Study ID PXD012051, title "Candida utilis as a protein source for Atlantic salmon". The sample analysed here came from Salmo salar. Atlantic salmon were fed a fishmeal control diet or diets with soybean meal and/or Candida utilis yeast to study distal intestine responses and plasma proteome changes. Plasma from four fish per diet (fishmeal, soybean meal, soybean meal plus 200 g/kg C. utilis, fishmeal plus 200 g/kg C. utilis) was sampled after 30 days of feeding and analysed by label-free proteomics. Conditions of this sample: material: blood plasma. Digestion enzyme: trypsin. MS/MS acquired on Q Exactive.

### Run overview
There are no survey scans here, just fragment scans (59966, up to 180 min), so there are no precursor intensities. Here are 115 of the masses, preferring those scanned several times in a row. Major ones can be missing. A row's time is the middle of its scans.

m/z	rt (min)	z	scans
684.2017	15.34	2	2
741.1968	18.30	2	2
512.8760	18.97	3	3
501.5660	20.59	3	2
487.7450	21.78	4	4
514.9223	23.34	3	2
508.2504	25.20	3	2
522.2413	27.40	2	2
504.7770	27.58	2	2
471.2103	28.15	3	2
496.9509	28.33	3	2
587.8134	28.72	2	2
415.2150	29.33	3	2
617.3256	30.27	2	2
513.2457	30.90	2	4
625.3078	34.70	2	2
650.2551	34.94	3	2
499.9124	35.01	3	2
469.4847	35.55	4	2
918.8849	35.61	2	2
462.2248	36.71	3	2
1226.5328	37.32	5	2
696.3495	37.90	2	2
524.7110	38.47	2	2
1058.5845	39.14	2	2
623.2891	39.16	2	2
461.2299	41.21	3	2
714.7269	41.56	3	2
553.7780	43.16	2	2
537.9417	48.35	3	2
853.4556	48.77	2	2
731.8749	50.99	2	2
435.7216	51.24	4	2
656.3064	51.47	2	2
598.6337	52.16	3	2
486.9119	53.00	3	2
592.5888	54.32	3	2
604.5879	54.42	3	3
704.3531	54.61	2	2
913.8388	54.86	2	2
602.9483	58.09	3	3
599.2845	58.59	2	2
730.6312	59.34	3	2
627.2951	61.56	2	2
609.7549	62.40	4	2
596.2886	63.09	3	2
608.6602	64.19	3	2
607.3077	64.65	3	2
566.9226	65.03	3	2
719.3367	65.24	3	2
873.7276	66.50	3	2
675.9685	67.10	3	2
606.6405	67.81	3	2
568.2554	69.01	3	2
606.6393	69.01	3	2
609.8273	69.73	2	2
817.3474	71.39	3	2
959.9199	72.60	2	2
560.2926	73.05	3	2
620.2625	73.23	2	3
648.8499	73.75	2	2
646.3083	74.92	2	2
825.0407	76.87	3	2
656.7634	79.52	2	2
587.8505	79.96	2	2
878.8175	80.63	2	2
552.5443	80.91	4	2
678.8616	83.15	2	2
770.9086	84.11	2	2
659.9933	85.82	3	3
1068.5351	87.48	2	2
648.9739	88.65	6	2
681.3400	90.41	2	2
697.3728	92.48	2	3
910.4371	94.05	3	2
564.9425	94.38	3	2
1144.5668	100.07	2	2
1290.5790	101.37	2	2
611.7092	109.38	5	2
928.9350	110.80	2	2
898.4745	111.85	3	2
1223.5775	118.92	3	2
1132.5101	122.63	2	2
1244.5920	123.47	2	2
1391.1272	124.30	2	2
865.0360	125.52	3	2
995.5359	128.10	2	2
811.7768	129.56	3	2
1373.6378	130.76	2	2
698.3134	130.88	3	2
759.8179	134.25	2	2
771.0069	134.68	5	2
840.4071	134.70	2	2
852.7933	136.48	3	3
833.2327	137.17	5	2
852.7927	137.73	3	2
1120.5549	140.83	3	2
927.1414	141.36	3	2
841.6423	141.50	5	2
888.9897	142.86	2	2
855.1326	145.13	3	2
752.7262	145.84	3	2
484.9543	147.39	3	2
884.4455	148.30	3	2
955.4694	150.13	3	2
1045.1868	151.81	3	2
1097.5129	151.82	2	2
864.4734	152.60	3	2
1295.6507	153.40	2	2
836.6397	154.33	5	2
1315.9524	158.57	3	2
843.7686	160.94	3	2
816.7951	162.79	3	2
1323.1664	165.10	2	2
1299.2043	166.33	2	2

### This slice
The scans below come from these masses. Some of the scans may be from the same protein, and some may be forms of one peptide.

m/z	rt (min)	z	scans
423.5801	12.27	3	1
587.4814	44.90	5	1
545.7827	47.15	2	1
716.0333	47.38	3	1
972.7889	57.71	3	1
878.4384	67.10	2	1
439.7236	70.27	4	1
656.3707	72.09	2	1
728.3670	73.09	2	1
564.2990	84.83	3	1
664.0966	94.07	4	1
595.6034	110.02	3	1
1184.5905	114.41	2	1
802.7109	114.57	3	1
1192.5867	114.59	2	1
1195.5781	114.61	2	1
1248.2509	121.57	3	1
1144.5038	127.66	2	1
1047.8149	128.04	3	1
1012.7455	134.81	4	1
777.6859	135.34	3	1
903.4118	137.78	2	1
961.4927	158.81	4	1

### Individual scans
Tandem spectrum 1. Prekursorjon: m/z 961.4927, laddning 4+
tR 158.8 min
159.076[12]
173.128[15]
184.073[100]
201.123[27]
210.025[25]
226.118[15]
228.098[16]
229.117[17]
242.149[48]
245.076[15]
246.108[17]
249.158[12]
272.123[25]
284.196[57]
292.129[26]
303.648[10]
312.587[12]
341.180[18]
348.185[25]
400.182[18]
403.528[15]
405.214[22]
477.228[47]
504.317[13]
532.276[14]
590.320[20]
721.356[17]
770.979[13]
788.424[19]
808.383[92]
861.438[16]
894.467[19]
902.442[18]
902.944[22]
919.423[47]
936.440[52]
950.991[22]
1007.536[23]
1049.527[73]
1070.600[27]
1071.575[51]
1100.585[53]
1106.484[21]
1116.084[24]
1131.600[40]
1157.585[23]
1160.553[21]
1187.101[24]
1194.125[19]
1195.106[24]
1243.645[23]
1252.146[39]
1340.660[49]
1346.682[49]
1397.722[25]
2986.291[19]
Identified fragments:
| m/z | ion |
|---|---|
| 159.076 | b(2) |
| 173.128 | internal SI-28 |
| 201.123 | internal SI |
| 228.098 | b(3)-18 |
| 229.117 | internal LD |
| 242.149 | internal QI |
| 246.108 | b(3) |
| 292.129 | internal YQ |
| 341.180 | b(4)-18 |
| 348.185 | y(3) |
| 405.214 | internal FEK |
| 477.228 | y(4) |
| 590.320 | y(5) |
| 721.356 | y(6) |
| 788.424 | b(14)^2 |
| 808.383 | y(7) |
| 919.423 | y(8)-17 |
| 936.440 | y(8) |
| 1049.527 | y(9) |
| 1070.600 | b(10) |
| 1131.600 | b(20)^2 |
| 1160.553 | y(10)-17 |
| 1187.101 | b(21)-17^2 |
| 1243.645 | b(22)-17^2 |
| 1252.146 | b(22)^2 |
| 1340.660 | y(11) |
| 1346.682 | b(12) |
| 1397.722 | b(24)^2 |
Peptide call: SASILDDVLRFEKTIVSQ[Deamidated]EEQIYQLQSMLESNK (35%) or SASILDDVLRFEKTIVSQEEQIYQLQSMLESNK via the M+1 peak (25%) or SASILDDVLRFEKTIVSQEEQ[Deamidated]IYQLQSMLESNK (20%)
From: Fibrinogen gamma chain (fgg, A0A1S3RF10), if the peptide is right

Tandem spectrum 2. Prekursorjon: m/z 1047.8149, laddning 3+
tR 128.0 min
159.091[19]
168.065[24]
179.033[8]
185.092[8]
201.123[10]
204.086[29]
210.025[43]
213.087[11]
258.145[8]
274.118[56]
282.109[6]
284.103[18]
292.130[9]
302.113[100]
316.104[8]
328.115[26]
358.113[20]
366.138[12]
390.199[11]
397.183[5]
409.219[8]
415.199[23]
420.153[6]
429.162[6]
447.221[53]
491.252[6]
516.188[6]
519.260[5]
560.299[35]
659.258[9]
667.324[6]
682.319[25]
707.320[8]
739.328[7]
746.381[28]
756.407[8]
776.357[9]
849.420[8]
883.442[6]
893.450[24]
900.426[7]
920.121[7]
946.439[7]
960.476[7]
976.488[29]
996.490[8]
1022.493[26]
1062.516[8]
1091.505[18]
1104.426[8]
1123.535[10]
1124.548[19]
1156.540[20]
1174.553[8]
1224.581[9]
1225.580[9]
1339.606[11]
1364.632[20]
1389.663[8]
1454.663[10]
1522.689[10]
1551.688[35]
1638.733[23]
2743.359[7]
Identified fragments:
| m/z | ion |
|---|---|
| 159.091 | W immonium |
| 185.092 | internal SP |
| 201.123 | internal LS |
| 213.087 | internal PD |
| 258.145 | y(2)-18 |
| 274.118 | a(2) |
| 284.103 | b(2)-18 |
| 302.113 | b(2) |
| 328.115 | internal PDD |
| 390.199 | y(3) |
| 397.183 | b(3)-18 |
| 415.199 | b(3) |
| 429.162 | internal PDDT |
| 447.221 | y(4) |
| 560.299 | y(5) |
| 746.381 | y(6) |
| 776.357 | y(13)^2 |
| 893.450 | y(7) |
| 946.439 | b(7)-18 |
| 1022.493 | y(8) |
| 1123.535 | y(9) |
| 1124.548 | y(9) M+1 |
| 1224.581 | y(10) |
| 1225.580 | y(10) M+1 |
| 1339.606 | y(11) |
| 1454.663 | y(12) |
| 1551.688 | y(13) |
| 1638.733 | y(14) |
Peptide call: DWIQ[Deamidated]YKEGFGYLSPDDTTEFWLGNEK via the M+2 peak (50%) or DWIQYKEGFGYLSPDDTTEFWLGNEK via the M+3 peak (35%)
From: Fibrinogen gamma chain (fgg, A0A1S3RF10)

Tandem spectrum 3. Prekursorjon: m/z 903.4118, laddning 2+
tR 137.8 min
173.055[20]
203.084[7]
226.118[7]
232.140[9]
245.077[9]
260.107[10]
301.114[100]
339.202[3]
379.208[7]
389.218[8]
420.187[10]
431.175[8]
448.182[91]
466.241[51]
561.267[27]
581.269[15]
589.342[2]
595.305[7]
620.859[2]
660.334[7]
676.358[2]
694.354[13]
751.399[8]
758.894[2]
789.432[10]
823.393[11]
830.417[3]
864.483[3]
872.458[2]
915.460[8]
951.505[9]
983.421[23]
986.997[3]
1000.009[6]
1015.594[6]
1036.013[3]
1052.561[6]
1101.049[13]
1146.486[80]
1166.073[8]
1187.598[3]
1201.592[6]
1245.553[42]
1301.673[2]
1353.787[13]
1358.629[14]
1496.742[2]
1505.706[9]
Identified fragments:
| m/z | ion |
|---|---|
| 173.055 | b(1) |
| 232.140 | y(2) |
| 301.114 | b(2) |
| 379.208 | y(3) |
| 389.218 | internal QFL |
| 420.187 | a(3) |
| 448.182 | b(3) |
| 466.241 | y(4) |
| 561.267 | b(4) |
| 581.269 | y(5) |
| 660.334 | b(5) |
| 694.354 | y(6) |
| 823.393 | b(6) |
| 983.421 | b(7) |
| 1146.486 | y(9) |
| 1245.553 | y(10) |
| 1358.629 | y(11) |
| 1505.706 | y(12) |
Peptide call: [Carbamyl]-EQFLVYC[Carbamidomethyl]EIDSFGR (90%)
From: Fibrinogen gamma chain (fgg, A0A1S3RF10)

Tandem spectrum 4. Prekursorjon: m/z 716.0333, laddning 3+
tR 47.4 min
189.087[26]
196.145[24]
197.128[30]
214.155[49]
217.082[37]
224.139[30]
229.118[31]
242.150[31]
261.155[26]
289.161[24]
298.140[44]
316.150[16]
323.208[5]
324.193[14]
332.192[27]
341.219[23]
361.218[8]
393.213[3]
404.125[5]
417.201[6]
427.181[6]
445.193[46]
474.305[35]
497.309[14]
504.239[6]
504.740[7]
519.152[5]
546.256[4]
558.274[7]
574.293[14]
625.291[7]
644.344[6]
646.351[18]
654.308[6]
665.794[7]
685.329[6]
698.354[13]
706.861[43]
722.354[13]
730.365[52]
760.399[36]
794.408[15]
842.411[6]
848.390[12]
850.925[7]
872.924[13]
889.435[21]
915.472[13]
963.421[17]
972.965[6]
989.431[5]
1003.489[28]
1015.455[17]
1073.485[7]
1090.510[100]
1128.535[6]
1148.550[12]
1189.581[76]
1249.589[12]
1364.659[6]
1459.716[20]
Identified fragments:
| m/z | ion |
|---|---|
| 189.087 | a(2) |
| 217.082 | b(2) |
| 261.155 | y(2) |
| 298.140 | b(3)-18 |
| 316.150 | b(3) |
| 332.192 | y(3) |
| 404.125 | internal DC[Carbamidomethyl]Q |
| 417.201 | a(4) |
| 427.181 | b(4)-18 |
| 445.193 | b(4) |
| 497.309 | internal PITGK |
| 519.152 | internal DC[Carbamidomethyl]QD |
| 546.256 | y(9)^2 |
| 558.274 | b(5) |
| 625.291 | y(11)^2 |
| 730.365 | y(13)^2 |
| 794.408 | y(14)^2 |
| 842.411 | b(15)-17^2 |
| 848.390 | y(7) |
| 850.925 | b(15)^2 |
| 915.472 | y(16)^2 |
| 963.421 | y(8) |
| 1073.485 | y(9)-18 |
| 1148.550 | y(10) |
| 1249.589 | y(11) |
| 1459.716 | y(13) |
Peptide call: DTVEIKPITGKDC[Carbamidomethyl]QDIANK via the M+1 peak (99%)
From: Fibrinogen gamma chain (fgg, A0A1S3RF10)

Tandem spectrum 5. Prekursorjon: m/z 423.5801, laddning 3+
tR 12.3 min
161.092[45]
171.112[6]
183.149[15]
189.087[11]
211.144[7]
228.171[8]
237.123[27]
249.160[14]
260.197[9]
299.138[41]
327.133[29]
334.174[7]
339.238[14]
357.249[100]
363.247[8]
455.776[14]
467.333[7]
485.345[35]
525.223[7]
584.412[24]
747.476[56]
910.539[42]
Identified fragments:
| m/z | ion |
|---|---|
| 161.092 | a(2) |
| 171.112 | internal GL |
| 183.149 | internal PL-28 |
| 189.087 | b(2) |
| 211.144 | internal PL |
| 228.171 | internal VK |
| 260.197 | y(2) |
| 299.138 | internal YY-28 |
| 327.133 | internal YY |
| 334.174 | internal GLY |
| 339.238 | y(3)-18 |
| 357.249 | y(3) |
| 455.776 | y(7)^2 |
| 467.333 | y(4)-18 |
| 485.345 | y(4) |
| 584.412 | y(5) |
| 747.476 | y(6) |
| 910.539 | y(7) |
Peptide call: TSGLYYVKPLK (99%)
From: Fibrinogen gamma chain (fgg, A0A1S3RF10)

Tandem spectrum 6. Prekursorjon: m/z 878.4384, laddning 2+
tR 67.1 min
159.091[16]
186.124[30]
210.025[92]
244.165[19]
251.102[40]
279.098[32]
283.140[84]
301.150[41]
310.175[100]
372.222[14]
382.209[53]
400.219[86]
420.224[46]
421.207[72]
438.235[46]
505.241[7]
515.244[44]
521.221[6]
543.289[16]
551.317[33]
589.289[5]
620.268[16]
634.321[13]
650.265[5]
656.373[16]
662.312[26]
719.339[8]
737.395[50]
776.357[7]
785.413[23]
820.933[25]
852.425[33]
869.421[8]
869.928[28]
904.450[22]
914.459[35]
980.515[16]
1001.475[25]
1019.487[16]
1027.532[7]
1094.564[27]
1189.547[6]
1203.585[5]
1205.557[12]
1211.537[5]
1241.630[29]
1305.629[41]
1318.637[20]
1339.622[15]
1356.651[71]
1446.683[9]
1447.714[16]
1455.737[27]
Identified fragments:
| m/z | ion |
|---|---|
| 159.091 | W immonium |
| 186.124 | internal GK |
| 283.140 | b(3)-18 |
| 301.150 | b(3) |
| 310.175 | y(2) |
| 372.222 | a(4) |
| 382.209 | b(4)-18 |
| 400.219 | b(4) |
| 420.224 | y(3)-18 |
| 421.207 | y(3)-17 |
| 438.235 | y(3) |
| 505.241 | internal DFNK |
| 515.244 | b(5) |
| 543.289 | internal KDWI |
| 551.317 | y(4) |
| 634.321 | a(6) |
| 662.312 | b(6) |
| 737.395 | y(5) |
| 776.357 | b(7) |
| 820.933 | y(13)^2 |
| 852.425 | y(6) |
| 869.421 | precursor-18^2 |
| 869.928 | precursor-17^2 |
| 904.450 | b(8) |
| 980.515 | y(7) |
| 1001.475 | b(9)-18 |
| 1019.487 | b(9) |
| 1094.564 | y(8) |
| 1205.557 | b(10) |
| 1241.630 | y(9) |
| 1318.637 | b(11) |
| 1339.622 | y(10)-17 |
| 1356.651 | y(10) |
| 1446.683 | b(12) |
| 1455.737 | y(11) |
Peptide call: DGKVDFNKDWIQYK (99%)
From: Fibrinogen gamma chain (fgg, A0A1S3RF10)

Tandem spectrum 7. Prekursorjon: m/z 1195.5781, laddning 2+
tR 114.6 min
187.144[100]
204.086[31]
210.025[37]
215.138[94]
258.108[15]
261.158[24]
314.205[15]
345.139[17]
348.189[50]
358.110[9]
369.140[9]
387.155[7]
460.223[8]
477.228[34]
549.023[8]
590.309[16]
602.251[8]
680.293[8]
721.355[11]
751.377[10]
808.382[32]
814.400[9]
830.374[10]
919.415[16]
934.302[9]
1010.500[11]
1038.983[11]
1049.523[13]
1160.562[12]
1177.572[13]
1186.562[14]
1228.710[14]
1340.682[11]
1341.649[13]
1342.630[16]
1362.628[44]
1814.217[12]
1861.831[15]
Identified fragments:
| m/z | ion |
|---|---|
| 187.144 | a(2) |
| 215.138 | b(2) |
| 258.108 | internal EQ |
| 261.158 | y(2) |
| 314.205 | b(3) |
| 348.189 | y(3) |
| 460.223 | internal LQSM |
| 477.228 | y(4) |
| 590.309 | y(5) |
| 721.355 | y(6) |
| 808.382 | y(7) |
| 919.415 | b(8)-18 |
| 1038.983 | y(17)^2 |
| 1049.523 | y(9) |
| 1160.562 | y(10)-17 |
| 1177.572 | y(10) |
| 1186.562 | precursor-18^2 |
| 1341.649 | b(11) |
| 1861.831 | y(15) |
Peptide call: TIVSQEEQIYQLQSMLESNK and a sodium ion in place of a proton (+21.982 Da), position not fixed by the fragments (90%)
From: Fibrinogen gamma chain (fgg, A0A1S3RF10)

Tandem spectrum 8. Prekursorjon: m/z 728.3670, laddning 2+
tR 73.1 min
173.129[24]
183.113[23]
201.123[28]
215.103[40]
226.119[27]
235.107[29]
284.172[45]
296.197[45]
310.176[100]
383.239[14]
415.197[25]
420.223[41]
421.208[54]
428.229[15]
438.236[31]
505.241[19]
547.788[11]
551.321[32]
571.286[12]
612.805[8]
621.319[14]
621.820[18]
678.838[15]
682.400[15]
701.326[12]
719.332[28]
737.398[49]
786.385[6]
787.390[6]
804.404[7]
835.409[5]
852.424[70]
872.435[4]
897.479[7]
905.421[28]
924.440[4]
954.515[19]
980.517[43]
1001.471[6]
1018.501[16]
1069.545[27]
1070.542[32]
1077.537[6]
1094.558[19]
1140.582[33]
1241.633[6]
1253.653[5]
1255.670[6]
Relative to scan 6, this peptide measures about 300.14 Da lighter. Shared peaks include scan 6's y(2), y(3), y(4), y(5), y(6), y(7), y(8) and y(9). Shifted by that mass: scan 6's b(5) to 215.103 (b(2) here), b(9) to 719.332 (b(6) here), b(10) to 905.421 (b(7) here), b(11) to 1018.501 (b(8) here).
Identified fragments:
| m/z | ion |
|---|---|
| 215.103 | b(2) |
| 310.176 | y(2) |
| 415.197 | internal DWI |
| 420.223 | y(3)-18 |
| 421.208 | y(3)-17 |
| 428.229 | internal WIQ |
| 438.236 | y(3) |
| 505.241 | internal DFNK |
| 547.788 | y(8)^2 |
| 551.321 | y(4) |
| 612.805 | y(9)-17^2 |
| 621.319 | y(9)^2 |
| 621.820 | y(9)^2 M+1 |
| 678.838 | y(10)^2 |
| 701.326 | b(6)-18 |
| 719.332 | b(6) |
| 737.398 | y(5) |
| 835.409 | y(6)-17 |
| 852.424 | y(6) |
| 905.421 | b(7) |
| 980.517 | y(7) |
| 1001.471 | b(8)-17 |
| 1018.501 | b(8) |
| 1077.537 | y(8)-17 |
| 1094.558 | y(8) |
| 1241.633 | y(9) |
Peptide call: VDFNKDWIQYK (99%)
From: Fibrinogen gamma chain (fgg, A0A1S3RF10)

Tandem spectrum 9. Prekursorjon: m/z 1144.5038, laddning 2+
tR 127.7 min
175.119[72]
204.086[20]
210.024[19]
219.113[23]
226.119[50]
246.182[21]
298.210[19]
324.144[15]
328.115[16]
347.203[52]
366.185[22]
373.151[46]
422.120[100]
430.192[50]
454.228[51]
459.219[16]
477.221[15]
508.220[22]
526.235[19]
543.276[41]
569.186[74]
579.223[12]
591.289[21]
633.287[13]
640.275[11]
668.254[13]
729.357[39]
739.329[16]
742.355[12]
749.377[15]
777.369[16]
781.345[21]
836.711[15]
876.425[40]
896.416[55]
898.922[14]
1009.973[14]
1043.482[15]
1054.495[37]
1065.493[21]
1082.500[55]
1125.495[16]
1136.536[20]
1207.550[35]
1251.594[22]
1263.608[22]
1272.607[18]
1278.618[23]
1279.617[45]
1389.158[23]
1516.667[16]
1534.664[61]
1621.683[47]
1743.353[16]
Identified fragments:
| m/z | ion |
|---|---|
| 328.115 | internal PDD |
| 373.151 | b(4)-18 |
| 430.192 | y(4) |
| 543.276 | y(5) |
| 729.357 | y(6) |
| 876.425 | y(7) |
| 1207.550 | y(10) |
| 1516.667 | y(13)-18 |
| 1534.664 | y(13) |
| 1621.683 | y(14) |
Peptide call: EGFGYLSPDDTTEFWLGN[Ammonia-loss]EK (40%)
From: Fibrinogen gamma chain (fgg, A0A1S3RF10), if the peptide is right

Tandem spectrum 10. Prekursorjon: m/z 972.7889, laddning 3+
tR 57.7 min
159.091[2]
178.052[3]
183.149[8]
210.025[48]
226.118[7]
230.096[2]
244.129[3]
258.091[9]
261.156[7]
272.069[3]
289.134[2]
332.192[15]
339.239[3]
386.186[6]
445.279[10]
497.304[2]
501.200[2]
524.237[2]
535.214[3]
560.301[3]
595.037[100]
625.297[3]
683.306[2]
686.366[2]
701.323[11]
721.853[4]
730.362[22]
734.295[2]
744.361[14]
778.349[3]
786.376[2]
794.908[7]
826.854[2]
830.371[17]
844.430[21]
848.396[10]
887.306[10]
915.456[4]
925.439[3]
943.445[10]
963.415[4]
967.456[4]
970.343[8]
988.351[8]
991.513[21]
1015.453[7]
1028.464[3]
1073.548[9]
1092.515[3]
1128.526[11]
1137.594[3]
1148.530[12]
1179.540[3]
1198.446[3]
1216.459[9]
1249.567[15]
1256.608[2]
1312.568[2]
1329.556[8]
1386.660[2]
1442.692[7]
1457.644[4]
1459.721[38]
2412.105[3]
Identified fragments:
| m/z | ion |
|---|---|
| 244.129 | y(2)-17 |
| 261.156 | y(2) |
| 272.069 | b(2) |
| 332.192 | y(3) |
| 339.239 | internal IKP |
| 386.186 | internal PC[Carbamidomethyl]K |
| 445.279 | y(4) |
| 535.214 | b(9)-18^2 |
| 560.301 | y(5) |
| 625.297 | y(11)^2 |
| 721.853 | y(13)-17^2 |
| 730.362 | y(13)^2 |
| 830.371 | y(7)-18 |
| 848.396 | y(7) |
| 887.306 | b(7) |
| 963.415 | y(8) |
| 970.343 | b(8)-18 |
| 988.351 | b(8) |
| 1148.530 | y(10) |
| 1198.446 | b(10)-18 |
| 1216.459 | b(10) |
| 1249.567 | y(11) |
| 1256.608 | y(22)-18^2 |
| 1329.556 | b(11) |
| 1442.692 | y(13)-17 |
| 1457.644 | b(12) |
| 1459.721 | y(13) |
Peptide call: C[Carbamidomethyl]Q[Ammonia-loss]DPC[Carbamidomethyl]KDTVEIKPITGKDC[Carbamidomethyl]QDIANK (70%)
From: Fibrinogen gamma chain (fgg, A0A1S3RF10), if the peptide is right

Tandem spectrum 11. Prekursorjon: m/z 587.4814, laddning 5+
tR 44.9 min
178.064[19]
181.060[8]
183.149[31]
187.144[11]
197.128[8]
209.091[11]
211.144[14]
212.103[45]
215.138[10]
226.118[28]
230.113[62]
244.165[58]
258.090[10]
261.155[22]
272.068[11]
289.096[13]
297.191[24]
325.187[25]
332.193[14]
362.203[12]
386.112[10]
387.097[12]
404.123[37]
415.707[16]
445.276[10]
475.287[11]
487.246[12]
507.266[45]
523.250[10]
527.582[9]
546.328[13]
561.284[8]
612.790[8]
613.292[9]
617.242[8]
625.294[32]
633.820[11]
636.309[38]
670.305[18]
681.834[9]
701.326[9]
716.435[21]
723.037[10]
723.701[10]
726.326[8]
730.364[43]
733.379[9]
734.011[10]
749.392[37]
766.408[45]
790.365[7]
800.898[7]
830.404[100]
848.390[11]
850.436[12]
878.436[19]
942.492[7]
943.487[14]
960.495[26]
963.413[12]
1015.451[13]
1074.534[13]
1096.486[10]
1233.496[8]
Identified fragments:
| m/z | ion |
|---|---|
| 261.155 | y(2) |
| 272.068 | b(2)-17 |
| 289.096 | b(2) |
| 332.193 | y(3) |
| 386.112 | b(3)-18 |
| 387.097 | b(3)-17 |
| 404.123 | b(3) |
| 445.276 | y(4) |
| 487.246 | y(13)^3 |
| 617.242 | b(10)^2 |
| 625.294 | y(11)^2 |
| 681.834 | y(12)^2 |
| 701.326 | internal PC[Carbamidomethyl]KDTV |
| 730.364 | y(13)^2 |
| 848.390 | y(7) |
| 963.413 | y(8) |
| 1233.496 | b(10) |
Peptide call: C[Carbamidomethyl]QDPC[Carbamidomethyl]KDTVEIKPITGKDC[Carbamidomethyl]QDIANK (90%)
From: Fibrinogen gamma chain (fgg, A0A1S3RF10)

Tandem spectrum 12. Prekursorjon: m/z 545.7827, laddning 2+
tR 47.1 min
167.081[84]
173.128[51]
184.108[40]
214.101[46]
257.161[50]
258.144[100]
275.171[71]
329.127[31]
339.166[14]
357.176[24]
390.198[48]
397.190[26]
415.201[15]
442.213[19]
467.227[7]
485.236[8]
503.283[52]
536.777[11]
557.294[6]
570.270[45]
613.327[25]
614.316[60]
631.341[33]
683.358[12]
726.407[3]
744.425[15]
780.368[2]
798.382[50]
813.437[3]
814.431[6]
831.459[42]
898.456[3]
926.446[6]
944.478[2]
Identified fragments:
| m/z | ion |
|---|---|
| 257.161 | y(2)-18 |
| 258.144 | y(2)-17 |
| 275.171 | y(2) |
| 329.127 | b(3)-18 |
| 357.176 | internal QLD |
| 390.198 | y(3) |
| 442.213 | b(4)-18 |
| 485.236 | internal QLDQ |
| 503.283 | y(4) |
| 536.777 | precursor-18^2 |
| 570.270 | b(5)-18 |
| 613.327 | y(5)-18 |
| 614.316 | y(5)-17 |
| 631.341 | y(5) |
| 683.358 | b(6)-18 |
| 744.425 | y(6) |
| 798.382 | b(7)-18 |
| 814.431 | y(7)-17 |
| 831.459 | y(7) |
| 926.446 | b(8)-18 |
Peptide call: QMSIQLDQK (99%)
From: Fibrinogen gamma chain (fgg, A0A1S3RF10)

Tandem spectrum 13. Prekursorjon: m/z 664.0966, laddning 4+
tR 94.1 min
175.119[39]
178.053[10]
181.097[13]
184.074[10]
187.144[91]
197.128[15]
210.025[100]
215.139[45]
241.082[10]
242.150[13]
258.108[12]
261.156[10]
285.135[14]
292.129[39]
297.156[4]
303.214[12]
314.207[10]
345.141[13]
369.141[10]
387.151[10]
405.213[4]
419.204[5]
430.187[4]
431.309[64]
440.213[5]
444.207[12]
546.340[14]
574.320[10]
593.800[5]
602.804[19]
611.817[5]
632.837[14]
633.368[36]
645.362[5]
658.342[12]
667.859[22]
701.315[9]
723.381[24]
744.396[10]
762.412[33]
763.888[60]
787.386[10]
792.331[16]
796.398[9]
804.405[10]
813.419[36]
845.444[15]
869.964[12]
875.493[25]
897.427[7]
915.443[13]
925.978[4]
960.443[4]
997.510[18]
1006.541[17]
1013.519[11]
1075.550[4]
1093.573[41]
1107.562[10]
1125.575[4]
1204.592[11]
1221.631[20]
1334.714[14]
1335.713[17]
Identified fragments:
| m/z | ion |
|---|---|
| 175.119 | y(1) |
| 187.144 | a(2) |
| 197.128 | b(2)-18 |
| 215.139 | b(2) |
| 242.150 | internal QI |
| 258.108 | internal QE |
| 292.129 | internal YQ |
| 303.214 | y(2) |
| 314.207 | b(3) |
| 345.141 | internal SQE |
| 369.141 | internal QEE-18 |
| 387.151 | internal QEE |
| 405.213 | internal QIY |
| 431.309 | y(3) |
| 444.207 | internal VSQE |
| 546.340 | y(4) |
| 602.804 | y(10)-17^2 |
| 633.368 | y(5) |
| 658.342 | b(6) |
| 667.859 | y(11)^2 |
| 723.381 | y(12)-17^2 |
| 744.396 | y(6)-18 |
| 762.412 | y(6) |
| 787.386 | b(7) |
| 813.419 | y(13)^2 |
| 869.964 | y(14)^2 |
| 875.493 | y(7) |
| 897.427 | b(8)-18 |
| 915.443 | b(8) |
| 1006.541 | y(8) |
| 1075.550 | y(9)-18 |
| 1093.573 | y(9) |
| 1204.592 | y(10)-17 |
| 1221.631 | y(10) |
| 1334.714 | y(11) |
| 1335.713 | y(11) M+1 |
Peptide call: TIVSQEEQIYQLQSMLESN[Deamidated]KKR (95%)
From: Fibrinogen gamma chain (fgg, A0A1S3RF10)

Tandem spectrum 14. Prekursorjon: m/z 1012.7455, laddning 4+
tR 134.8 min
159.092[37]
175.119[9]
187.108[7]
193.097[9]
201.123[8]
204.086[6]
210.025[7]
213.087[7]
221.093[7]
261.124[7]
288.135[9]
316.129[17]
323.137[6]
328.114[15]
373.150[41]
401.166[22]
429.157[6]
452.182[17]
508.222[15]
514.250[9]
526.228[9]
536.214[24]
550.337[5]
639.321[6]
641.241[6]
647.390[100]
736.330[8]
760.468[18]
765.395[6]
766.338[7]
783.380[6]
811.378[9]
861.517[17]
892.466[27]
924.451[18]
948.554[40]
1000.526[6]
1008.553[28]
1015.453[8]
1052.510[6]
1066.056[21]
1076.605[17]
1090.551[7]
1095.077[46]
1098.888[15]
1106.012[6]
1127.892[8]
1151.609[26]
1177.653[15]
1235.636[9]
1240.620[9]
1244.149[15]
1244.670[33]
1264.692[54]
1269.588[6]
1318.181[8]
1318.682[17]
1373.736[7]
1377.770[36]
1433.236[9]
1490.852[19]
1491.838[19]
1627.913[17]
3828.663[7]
Identified fragments:
| m/z | ion |
|---|---|
| 159.092 | W immonium |
| 175.119 | y(1) |
| 193.097 | internal GY-28 |
| 201.123 | internal LS |
| 213.087 | internal PD |
| 221.093 | internal GY |
| 261.124 | internal PY |
| 316.129 | b(3)-18 |
| 328.114 | internal PDD |
| 373.150 | b(4)-18 |
| 429.157 | internal PDDT |
| 536.214 | b(5)-18 |
| 550.337 | y(4) |
| 647.390 | y(5) |
| 736.330 | b(7)-18 |
| 760.468 | y(6) |
| 861.517 | y(7) |
| 948.554 | y(8) |
| 1008.553 | y(17)^2 |
| 1066.056 | y(18)^2 |
| 1076.605 | y(9) |
| 1177.653 | y(10) |
| 1235.636 | y(21)-17^2 |
| 1244.149 | y(21)^2 |
| 1264.692 | y(11) |
| 1377.770 | y(12) |
| 1490.852 | y(13) |
| 1627.913 | y(14) |
Peptide call: EGFGYLSPDDTTEFWLGN[Deamidated]EKMHLLSTQSTIPYVLR via the M+2 peak (90%)
From: Fibrinogen gamma chain (fgg, A0A1S3RF10)

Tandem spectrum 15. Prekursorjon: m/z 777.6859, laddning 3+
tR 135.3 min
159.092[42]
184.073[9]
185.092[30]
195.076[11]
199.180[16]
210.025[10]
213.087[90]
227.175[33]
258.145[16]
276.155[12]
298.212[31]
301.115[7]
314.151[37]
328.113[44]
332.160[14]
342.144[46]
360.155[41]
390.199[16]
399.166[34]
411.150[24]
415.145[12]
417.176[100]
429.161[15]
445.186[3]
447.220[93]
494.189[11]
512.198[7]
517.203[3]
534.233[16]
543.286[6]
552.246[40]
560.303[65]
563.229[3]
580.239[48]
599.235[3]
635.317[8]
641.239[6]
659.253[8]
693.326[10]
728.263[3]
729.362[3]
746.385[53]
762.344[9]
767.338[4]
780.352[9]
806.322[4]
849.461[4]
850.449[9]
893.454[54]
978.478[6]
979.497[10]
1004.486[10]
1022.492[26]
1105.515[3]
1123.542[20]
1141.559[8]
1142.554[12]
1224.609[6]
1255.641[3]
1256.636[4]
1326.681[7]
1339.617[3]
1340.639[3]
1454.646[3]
Identified fragments:
| m/z | ion |
|---|---|
| 159.092 | W immonium |
| 185.092 | a(2) |
| 195.076 | b(2)-18 |
| 213.087 | b(2) |
| 258.145 | y(2)-18 |
| 276.155 | y(2) |
| 301.115 | internal GNE |
| 328.113 | internal PDD |
| 332.160 | a(3) |
| 342.144 | b(3)-18 |
| 360.155 | b(3) |
| 390.199 | y(3) |
| 399.166 | b(4)-18 |
| 415.145 | internal SPDD |
| 417.176 | b(4) |
| 429.161 | internal PDDT |
| 447.220 | y(4) |
| 552.246 | a(5) |
| 560.303 | y(5) |
| 580.239 | b(5) |
| 659.253 | internal PDDTTE |
| 693.326 | b(6) |
| 729.362 | y(6)-17 |
| 746.385 | y(6) |
| 762.344 | b(7)-18 |
| 780.352 | b(7) |
| 893.454 | y(7) |
| 1004.486 | y(8)-18 |
| 1022.492 | y(8) |
| 1123.542 | y(9) |
| 1339.617 | y(11) |
| 1454.646 | y(12) |
Peptide call: [Delta:H(2)C(2)]-EGFGYLSPDDTTEFWLGNEK (90%)
From: Fibrinogen gamma chain (fgg, A0A1S3RF10)

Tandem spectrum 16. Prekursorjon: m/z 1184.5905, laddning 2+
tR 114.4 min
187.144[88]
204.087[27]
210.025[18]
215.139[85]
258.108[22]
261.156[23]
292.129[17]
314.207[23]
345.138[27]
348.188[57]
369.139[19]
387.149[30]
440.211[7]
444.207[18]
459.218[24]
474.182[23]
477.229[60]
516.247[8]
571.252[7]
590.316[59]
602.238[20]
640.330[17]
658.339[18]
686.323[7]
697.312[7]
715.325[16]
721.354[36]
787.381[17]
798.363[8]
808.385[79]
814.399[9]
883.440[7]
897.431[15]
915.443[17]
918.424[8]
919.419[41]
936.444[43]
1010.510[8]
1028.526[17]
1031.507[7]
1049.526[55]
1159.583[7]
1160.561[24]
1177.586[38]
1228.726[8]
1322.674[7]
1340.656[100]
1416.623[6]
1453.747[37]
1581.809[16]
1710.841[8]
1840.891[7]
Against scan 7, this peptide measures about 21.98 Da lighter. The peaks in common include that scan's y(2), y(3), y(4), y(5), y(6), y(7), y(9) and y(10).
Identified fragments:
| m/z | ion |
|---|---|
| 187.144 | a(2) |
| 215.139 | b(2) |
| 258.108 | internal QE |
| 261.156 | y(2) |
| 292.129 | internal YQ |
| 314.207 | b(3) |
| 345.138 | internal SQE |
| 348.188 | y(3) |
| 369.139 | internal QEE-18 |
| 387.149 | internal QEE |
| 444.207 | internal VSQE |
| 459.218 | y(4)-18 |
| 474.182 | internal SQEE |
| 477.229 | y(4) |
| 590.316 | y(5) |
| 640.330 | b(6)-18 |
| 658.339 | b(6) |
| 721.354 | y(6) |
| 787.381 | b(7) |
| 808.385 | y(7) |
| 897.431 | b(8)-18 |
| 915.443 | b(8) |
| 919.419 | y(8)-17 |
| 936.444 | y(8) |
| 1010.510 | b(9)-18 |
| 1028.526 | b(9) |
| 1049.526 | y(9) |
| 1159.583 | y(10)-18 |
| 1160.561 | y(10)-17 |
| 1177.586 | y(10) |
| 1340.656 | y(11) |
| 1453.747 | y(12) |
| 1710.841 | y(14) |
Peptide call: TIVSQEEQIYQLQSMLESNK (99%)
From: Fibrinogen gamma chain (fgg, A0A1S3RF10)

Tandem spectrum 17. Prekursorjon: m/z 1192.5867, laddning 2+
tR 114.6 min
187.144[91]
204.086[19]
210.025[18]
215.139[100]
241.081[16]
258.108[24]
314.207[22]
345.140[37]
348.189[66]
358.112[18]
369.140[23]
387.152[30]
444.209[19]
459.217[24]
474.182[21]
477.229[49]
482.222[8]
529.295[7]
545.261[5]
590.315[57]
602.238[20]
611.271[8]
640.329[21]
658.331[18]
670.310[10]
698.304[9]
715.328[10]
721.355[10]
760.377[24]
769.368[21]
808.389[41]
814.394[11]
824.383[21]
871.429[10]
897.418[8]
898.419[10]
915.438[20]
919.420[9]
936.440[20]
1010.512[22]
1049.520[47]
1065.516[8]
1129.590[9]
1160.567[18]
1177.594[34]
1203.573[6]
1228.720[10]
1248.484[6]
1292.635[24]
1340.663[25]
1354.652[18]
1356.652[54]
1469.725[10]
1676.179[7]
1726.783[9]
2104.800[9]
Relative to scan 16, this peptide measures about 15.99 Da heavier. The peaks in common include that scan's b(2), b(3), b(6), b(8), y(3), y(4) and y(5). Moved by the same mass: scan 16's y(7) to 824.383, y(9) to 1065.516, y(11) to 1356.652, y(12) to 1469.725.
Identified fragments:
| m/z | ion |
|---|---|
| 187.144 | a(2) |
| 215.139 | b(2) |
| 258.108 | internal QE |
| 314.207 | b(3) |
| 345.140 | internal SQE |
| 348.189 | y(3) |
| 369.140 | internal QEE-18 |
| 387.152 | internal QEE |
| 444.209 | internal VSQE |
| 459.217 | y(4)-18 |
| 474.182 | internal SQEE |
| 477.229 | y(4) |
| 529.295 | b(5) |
| 590.315 | y(5) |
| 640.329 | b(6)-18 |
| 658.331 | b(6) |
| 670.310 | y(11)-17^2 |
| 760.377 | y(7)-64 |
| 769.368 | b(7)-18 |
| 824.383 | y(7) |
| 897.418 | b(8)-18 |
| 898.419 | b(8)-17 |
| 915.438 | b(8) |
| 919.420 | y(15)-18^2 |
| 1010.512 | b(9)-18 |
| 1065.516 | y(9) |
| 1129.590 | y(10)-64 |
| 1356.652 | y(11) |
| 1469.725 | y(12) |
Peptide call: TIVSQEEQIYQLQSM[Oxidation]LESNK (99%)
From: Fibrinogen gamma chain (fgg, A0A1S3RF10)

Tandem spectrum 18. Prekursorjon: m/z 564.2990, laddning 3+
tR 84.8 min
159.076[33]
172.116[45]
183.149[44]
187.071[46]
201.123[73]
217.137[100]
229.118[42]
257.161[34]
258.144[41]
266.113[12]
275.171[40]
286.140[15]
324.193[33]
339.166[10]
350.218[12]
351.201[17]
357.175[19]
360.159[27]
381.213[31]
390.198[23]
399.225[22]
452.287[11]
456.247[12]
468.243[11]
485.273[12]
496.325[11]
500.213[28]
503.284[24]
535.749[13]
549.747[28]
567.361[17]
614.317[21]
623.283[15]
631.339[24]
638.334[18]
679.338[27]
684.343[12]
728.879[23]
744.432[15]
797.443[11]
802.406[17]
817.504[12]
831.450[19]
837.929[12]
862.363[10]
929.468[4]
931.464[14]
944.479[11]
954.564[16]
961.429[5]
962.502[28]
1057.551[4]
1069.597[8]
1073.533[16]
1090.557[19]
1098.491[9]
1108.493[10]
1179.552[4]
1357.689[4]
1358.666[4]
Relative to scan 12, this peptide measures about 600.32 Da heavier. The peaks in common include scan 12's y(2), y(3), y(4), y(5), y(6) and y(7).
Identified fragments:
| m/z | ion |
|---|---|
| 217.137 | a(2) |
| 257.161 | y(2)-18 |
| 258.144 | y(2)-17 |
| 275.171 | y(2) |
| 357.175 | internal QLD |
| 360.159 | b(3) |
| 390.198 | y(3) |
| 485.273 | y(4)-18 |
| 503.284 | y(4) |
| 614.317 | y(5)-17 |
| 631.339 | y(5) |
| 744.432 | y(6) |
| 831.450 | y(7) |
| 929.468 | b(8)-18 |
| 944.479 | y(8)-18 |
| 962.502 | y(8) |
| 1073.533 | y(9)-17 |
| 1090.557 | y(9) |
Peptide call: MLDLKQMSIQLDQK (99%)
From: Fibrinogen gamma chain (fgg, A0A1S3RF10)

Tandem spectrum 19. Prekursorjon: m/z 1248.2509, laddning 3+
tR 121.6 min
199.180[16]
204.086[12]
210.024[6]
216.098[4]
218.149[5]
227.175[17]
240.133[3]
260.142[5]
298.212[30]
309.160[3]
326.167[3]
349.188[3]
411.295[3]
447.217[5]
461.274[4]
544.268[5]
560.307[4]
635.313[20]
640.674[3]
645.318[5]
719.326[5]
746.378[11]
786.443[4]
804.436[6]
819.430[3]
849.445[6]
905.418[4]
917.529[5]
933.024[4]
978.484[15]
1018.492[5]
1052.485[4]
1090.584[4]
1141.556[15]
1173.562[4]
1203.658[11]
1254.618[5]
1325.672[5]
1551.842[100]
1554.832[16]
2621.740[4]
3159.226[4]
Identified fragments:
| m/z | ion |
|---|---|
| 447.217 | y(4) |
| 560.307 | y(5) |
| 719.326 | b(6) |
| 746.378 | y(6) |
| 905.418 | b(7) |
| 1018.492 | b(8) |
| 1052.485 | b(17)^2 |
Peptide call: VDFNKDWIQYKEGFGYLSPDDTTEFWLGNEK via the M+1 peak (60%)
From: Fibrinogen gamma chain (fgg, A0A1S3RF10), if the peptide is right

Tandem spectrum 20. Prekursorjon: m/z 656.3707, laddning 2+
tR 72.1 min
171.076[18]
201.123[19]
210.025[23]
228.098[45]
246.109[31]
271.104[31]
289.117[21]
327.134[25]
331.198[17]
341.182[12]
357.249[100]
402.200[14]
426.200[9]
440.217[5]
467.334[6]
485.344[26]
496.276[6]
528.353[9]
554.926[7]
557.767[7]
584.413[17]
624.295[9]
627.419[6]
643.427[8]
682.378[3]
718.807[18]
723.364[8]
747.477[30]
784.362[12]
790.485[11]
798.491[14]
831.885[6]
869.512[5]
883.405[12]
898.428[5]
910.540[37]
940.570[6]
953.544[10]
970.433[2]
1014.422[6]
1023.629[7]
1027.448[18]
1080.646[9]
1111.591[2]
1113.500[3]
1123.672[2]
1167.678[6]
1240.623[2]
Identified fragments: no ion series assigned
Peptide call: not identified

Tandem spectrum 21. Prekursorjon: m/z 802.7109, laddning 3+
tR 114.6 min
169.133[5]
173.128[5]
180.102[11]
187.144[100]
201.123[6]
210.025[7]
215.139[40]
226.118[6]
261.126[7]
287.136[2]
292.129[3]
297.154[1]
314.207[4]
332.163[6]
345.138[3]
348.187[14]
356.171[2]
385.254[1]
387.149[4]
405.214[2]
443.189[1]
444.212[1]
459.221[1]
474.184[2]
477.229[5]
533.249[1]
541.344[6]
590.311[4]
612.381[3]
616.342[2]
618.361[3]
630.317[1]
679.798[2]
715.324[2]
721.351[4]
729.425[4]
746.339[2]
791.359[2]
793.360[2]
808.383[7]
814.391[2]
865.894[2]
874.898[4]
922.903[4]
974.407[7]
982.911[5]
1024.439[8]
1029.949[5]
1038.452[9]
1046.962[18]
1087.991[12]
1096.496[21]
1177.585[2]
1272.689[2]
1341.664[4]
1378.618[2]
Identified fragments: no ion series assigned
Peptide call: no reliable match

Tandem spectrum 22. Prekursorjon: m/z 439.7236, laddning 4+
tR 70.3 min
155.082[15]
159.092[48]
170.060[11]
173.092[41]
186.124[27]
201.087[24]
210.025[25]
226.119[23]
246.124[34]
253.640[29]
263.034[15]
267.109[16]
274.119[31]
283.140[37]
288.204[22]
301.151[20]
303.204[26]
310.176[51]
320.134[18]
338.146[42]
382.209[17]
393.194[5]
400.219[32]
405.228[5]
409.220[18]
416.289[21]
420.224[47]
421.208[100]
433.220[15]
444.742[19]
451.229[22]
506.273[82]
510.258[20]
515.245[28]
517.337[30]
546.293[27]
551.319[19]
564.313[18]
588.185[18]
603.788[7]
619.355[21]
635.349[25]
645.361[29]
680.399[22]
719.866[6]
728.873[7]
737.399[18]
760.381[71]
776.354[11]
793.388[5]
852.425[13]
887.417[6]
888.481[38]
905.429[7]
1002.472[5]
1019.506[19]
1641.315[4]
The same neutral mass as scan 6, at another charge, but 3 min later. Recurring here: scan 6's b(3), b(4), b(5), b(7), y(2), y(4), y(5) and y(6).
Identified fragments:
| m/z | ion |
|---|---|
| 159.092 | W immonium |
| 283.140 | b(3)-18 |
| 301.151 | b(3) |
| 310.176 | y(2) |
| 382.209 | b(4)-18 |
| 400.219 | b(4) |
| 420.224 | y(3)-18 |
| 421.208 | y(3)-17 |
| 515.245 | b(5) |
| 551.319 | y(4) |
| 737.399 | y(5) |
| 776.354 | b(7) |
| 852.425 | y(6) |
Peptide call: DGKVDFNKDWIQYK (99%)
From: Fibrinogen gamma chain (fgg, A0A1S3RF10)

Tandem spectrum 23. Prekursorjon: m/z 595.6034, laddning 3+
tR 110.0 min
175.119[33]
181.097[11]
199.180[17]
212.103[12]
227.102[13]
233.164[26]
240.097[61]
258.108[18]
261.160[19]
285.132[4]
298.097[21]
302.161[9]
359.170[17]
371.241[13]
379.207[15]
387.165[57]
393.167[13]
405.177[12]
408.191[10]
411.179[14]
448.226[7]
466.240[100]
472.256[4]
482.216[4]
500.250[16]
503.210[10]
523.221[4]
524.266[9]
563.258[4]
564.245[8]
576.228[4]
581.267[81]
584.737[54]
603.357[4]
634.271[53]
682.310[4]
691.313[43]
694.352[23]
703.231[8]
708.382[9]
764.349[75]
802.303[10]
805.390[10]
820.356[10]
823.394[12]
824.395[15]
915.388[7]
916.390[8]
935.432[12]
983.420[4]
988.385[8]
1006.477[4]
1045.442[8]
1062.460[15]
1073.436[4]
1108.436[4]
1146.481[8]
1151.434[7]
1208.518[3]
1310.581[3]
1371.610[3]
Against scan 3, the neutral mass is about 21.02 Da lighter. Shared peaks include that scan's y(3), y(4), y(5) and y(6).
Identified fragments:
| m/z | ion |
|---|---|
| 175.119 | y(1) |
| 233.164 | internal FL-28 |
| 240.097 | b(2)-18 |
| 258.108 | b(2) |
| 261.160 | internal FL |
| 379.207 | y(3) |
| 387.165 | b(3)-18 |
| 405.177 | b(3) |
| 448.226 | y(4)-18 |
| 466.240 | y(4) |
| 500.250 | b(4)-18 |
| 503.210 | y(8)^2 |
| 563.258 | y(5)-18 |
| 564.245 | y(5)-17 |
| 576.228 | y(9)-17^2 |
| 581.267 | y(5) |
| 584.737 | y(9)^2 |
| 634.271 | y(10)^2 |
| 694.352 | y(6) |
| 764.349 | y(12)^2 |
| 988.385 | y(8)-17 |
| 1073.436 | b(8)-18 |
| 1151.434 | y(9)-17 |
Peptide call: EQFLVYC[Carbamidomethyl]EIDSFGR with a sodium ion in place of a proton (+21.982 Da) (unlocalised) (90%)
From: Fibrinogen gamma chain (fgg, A0A1S3RF10)

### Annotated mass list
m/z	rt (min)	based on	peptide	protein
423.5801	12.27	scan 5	TSGLYYVKPLK	fgg
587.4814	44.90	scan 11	C[Carbamidomethyl]QDPC[Carbamidomethyl]KDTVEIKPITGKDC[Carbamidomethyl]QDIANK	fgg
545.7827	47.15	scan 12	QMSIQLDQK	fgg
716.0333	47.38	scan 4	DTVEIKPITGKDC[Carbamidomethyl]QDIANK via the M+1 peak	fgg
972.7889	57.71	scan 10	C[Carbamidomethyl]Q[Ammonia-loss]DPC[Carbamidomethyl]KDTVEIKPITGKDC[Carbamidomethyl]QDIANK (uncertain)	fgg, if the peptide is right
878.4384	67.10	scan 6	DGKVDFNKDWIQYK	fgg
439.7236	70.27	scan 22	DGKVDFNKDWIQYK	fgg
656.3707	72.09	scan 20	no label	-
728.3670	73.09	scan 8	VDFNKDWIQYK	fgg
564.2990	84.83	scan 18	MLDLKQMSIQLDQK	fgg
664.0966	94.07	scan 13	TIVSQEEQIYQLQSMLESN[Deamidated]KKR	fgg
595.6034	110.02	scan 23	EQFLVYC[Carbamidomethyl]EIDSFGR plus a sodium ion in place of a proton (+21.982 Da), site not determined	fgg
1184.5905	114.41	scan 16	TIVSQEEQIYQLQSMLESNK	fgg
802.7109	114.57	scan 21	no label	-
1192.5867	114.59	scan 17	TIVSQEEQIYQLQSM[Oxidation]LESNK	fgg
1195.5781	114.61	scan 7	TIVSQEEQIYQLQSMLESNK with a sodium ion in place of a proton (+21.982 Da); the site is not settled	fgg
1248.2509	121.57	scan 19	VDFNKDWIQYKEGFGYLSPDDTTEFWLGNEK via the M+1 peak (uncertain)	fgg, if the peptide is right
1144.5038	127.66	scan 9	EGFGYLSPDDTTEFWLGN[Ammonia-loss]EK (only a guess)	fgg, if the peptide is right
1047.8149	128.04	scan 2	DWIQ[Deamidated]YKEGFGYLSPDDTTEFWLGNEK via the M+2 peak (uncertain)	fgg
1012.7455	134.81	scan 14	EGFGYLSPDDTTEFWLGN[Deamidated]EKMHLLSTQSTIPYVLR via the M+2 peak	fgg
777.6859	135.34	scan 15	[Delta:H(2)C(2)]-EGFGYLSPDDTTEFWLGNEK	fgg
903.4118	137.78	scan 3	[Carbamyl]-EQFLVYC[Carbamidomethyl]EIDSFGR	fgg
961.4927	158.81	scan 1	SASILDDVLRFEKTIVSQ[Deamidated]EEQIYQLQSMLESNK (only a guess)	fgg, if the peptide is right

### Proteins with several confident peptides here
- Scans 2, 3, 4, 5, 6, 7, 8, 11, 12, 13, 14, 15, 16, 17, 18, 22 and 23: 13 peptides of Fibrinogen gamma chain (fgg, A0A1S3RF10). These scans cover residues 118-178, 182-192, 195-208 and 218-266 of its 429 residues. Scans 1, 9, 10 and 19 may belong here too.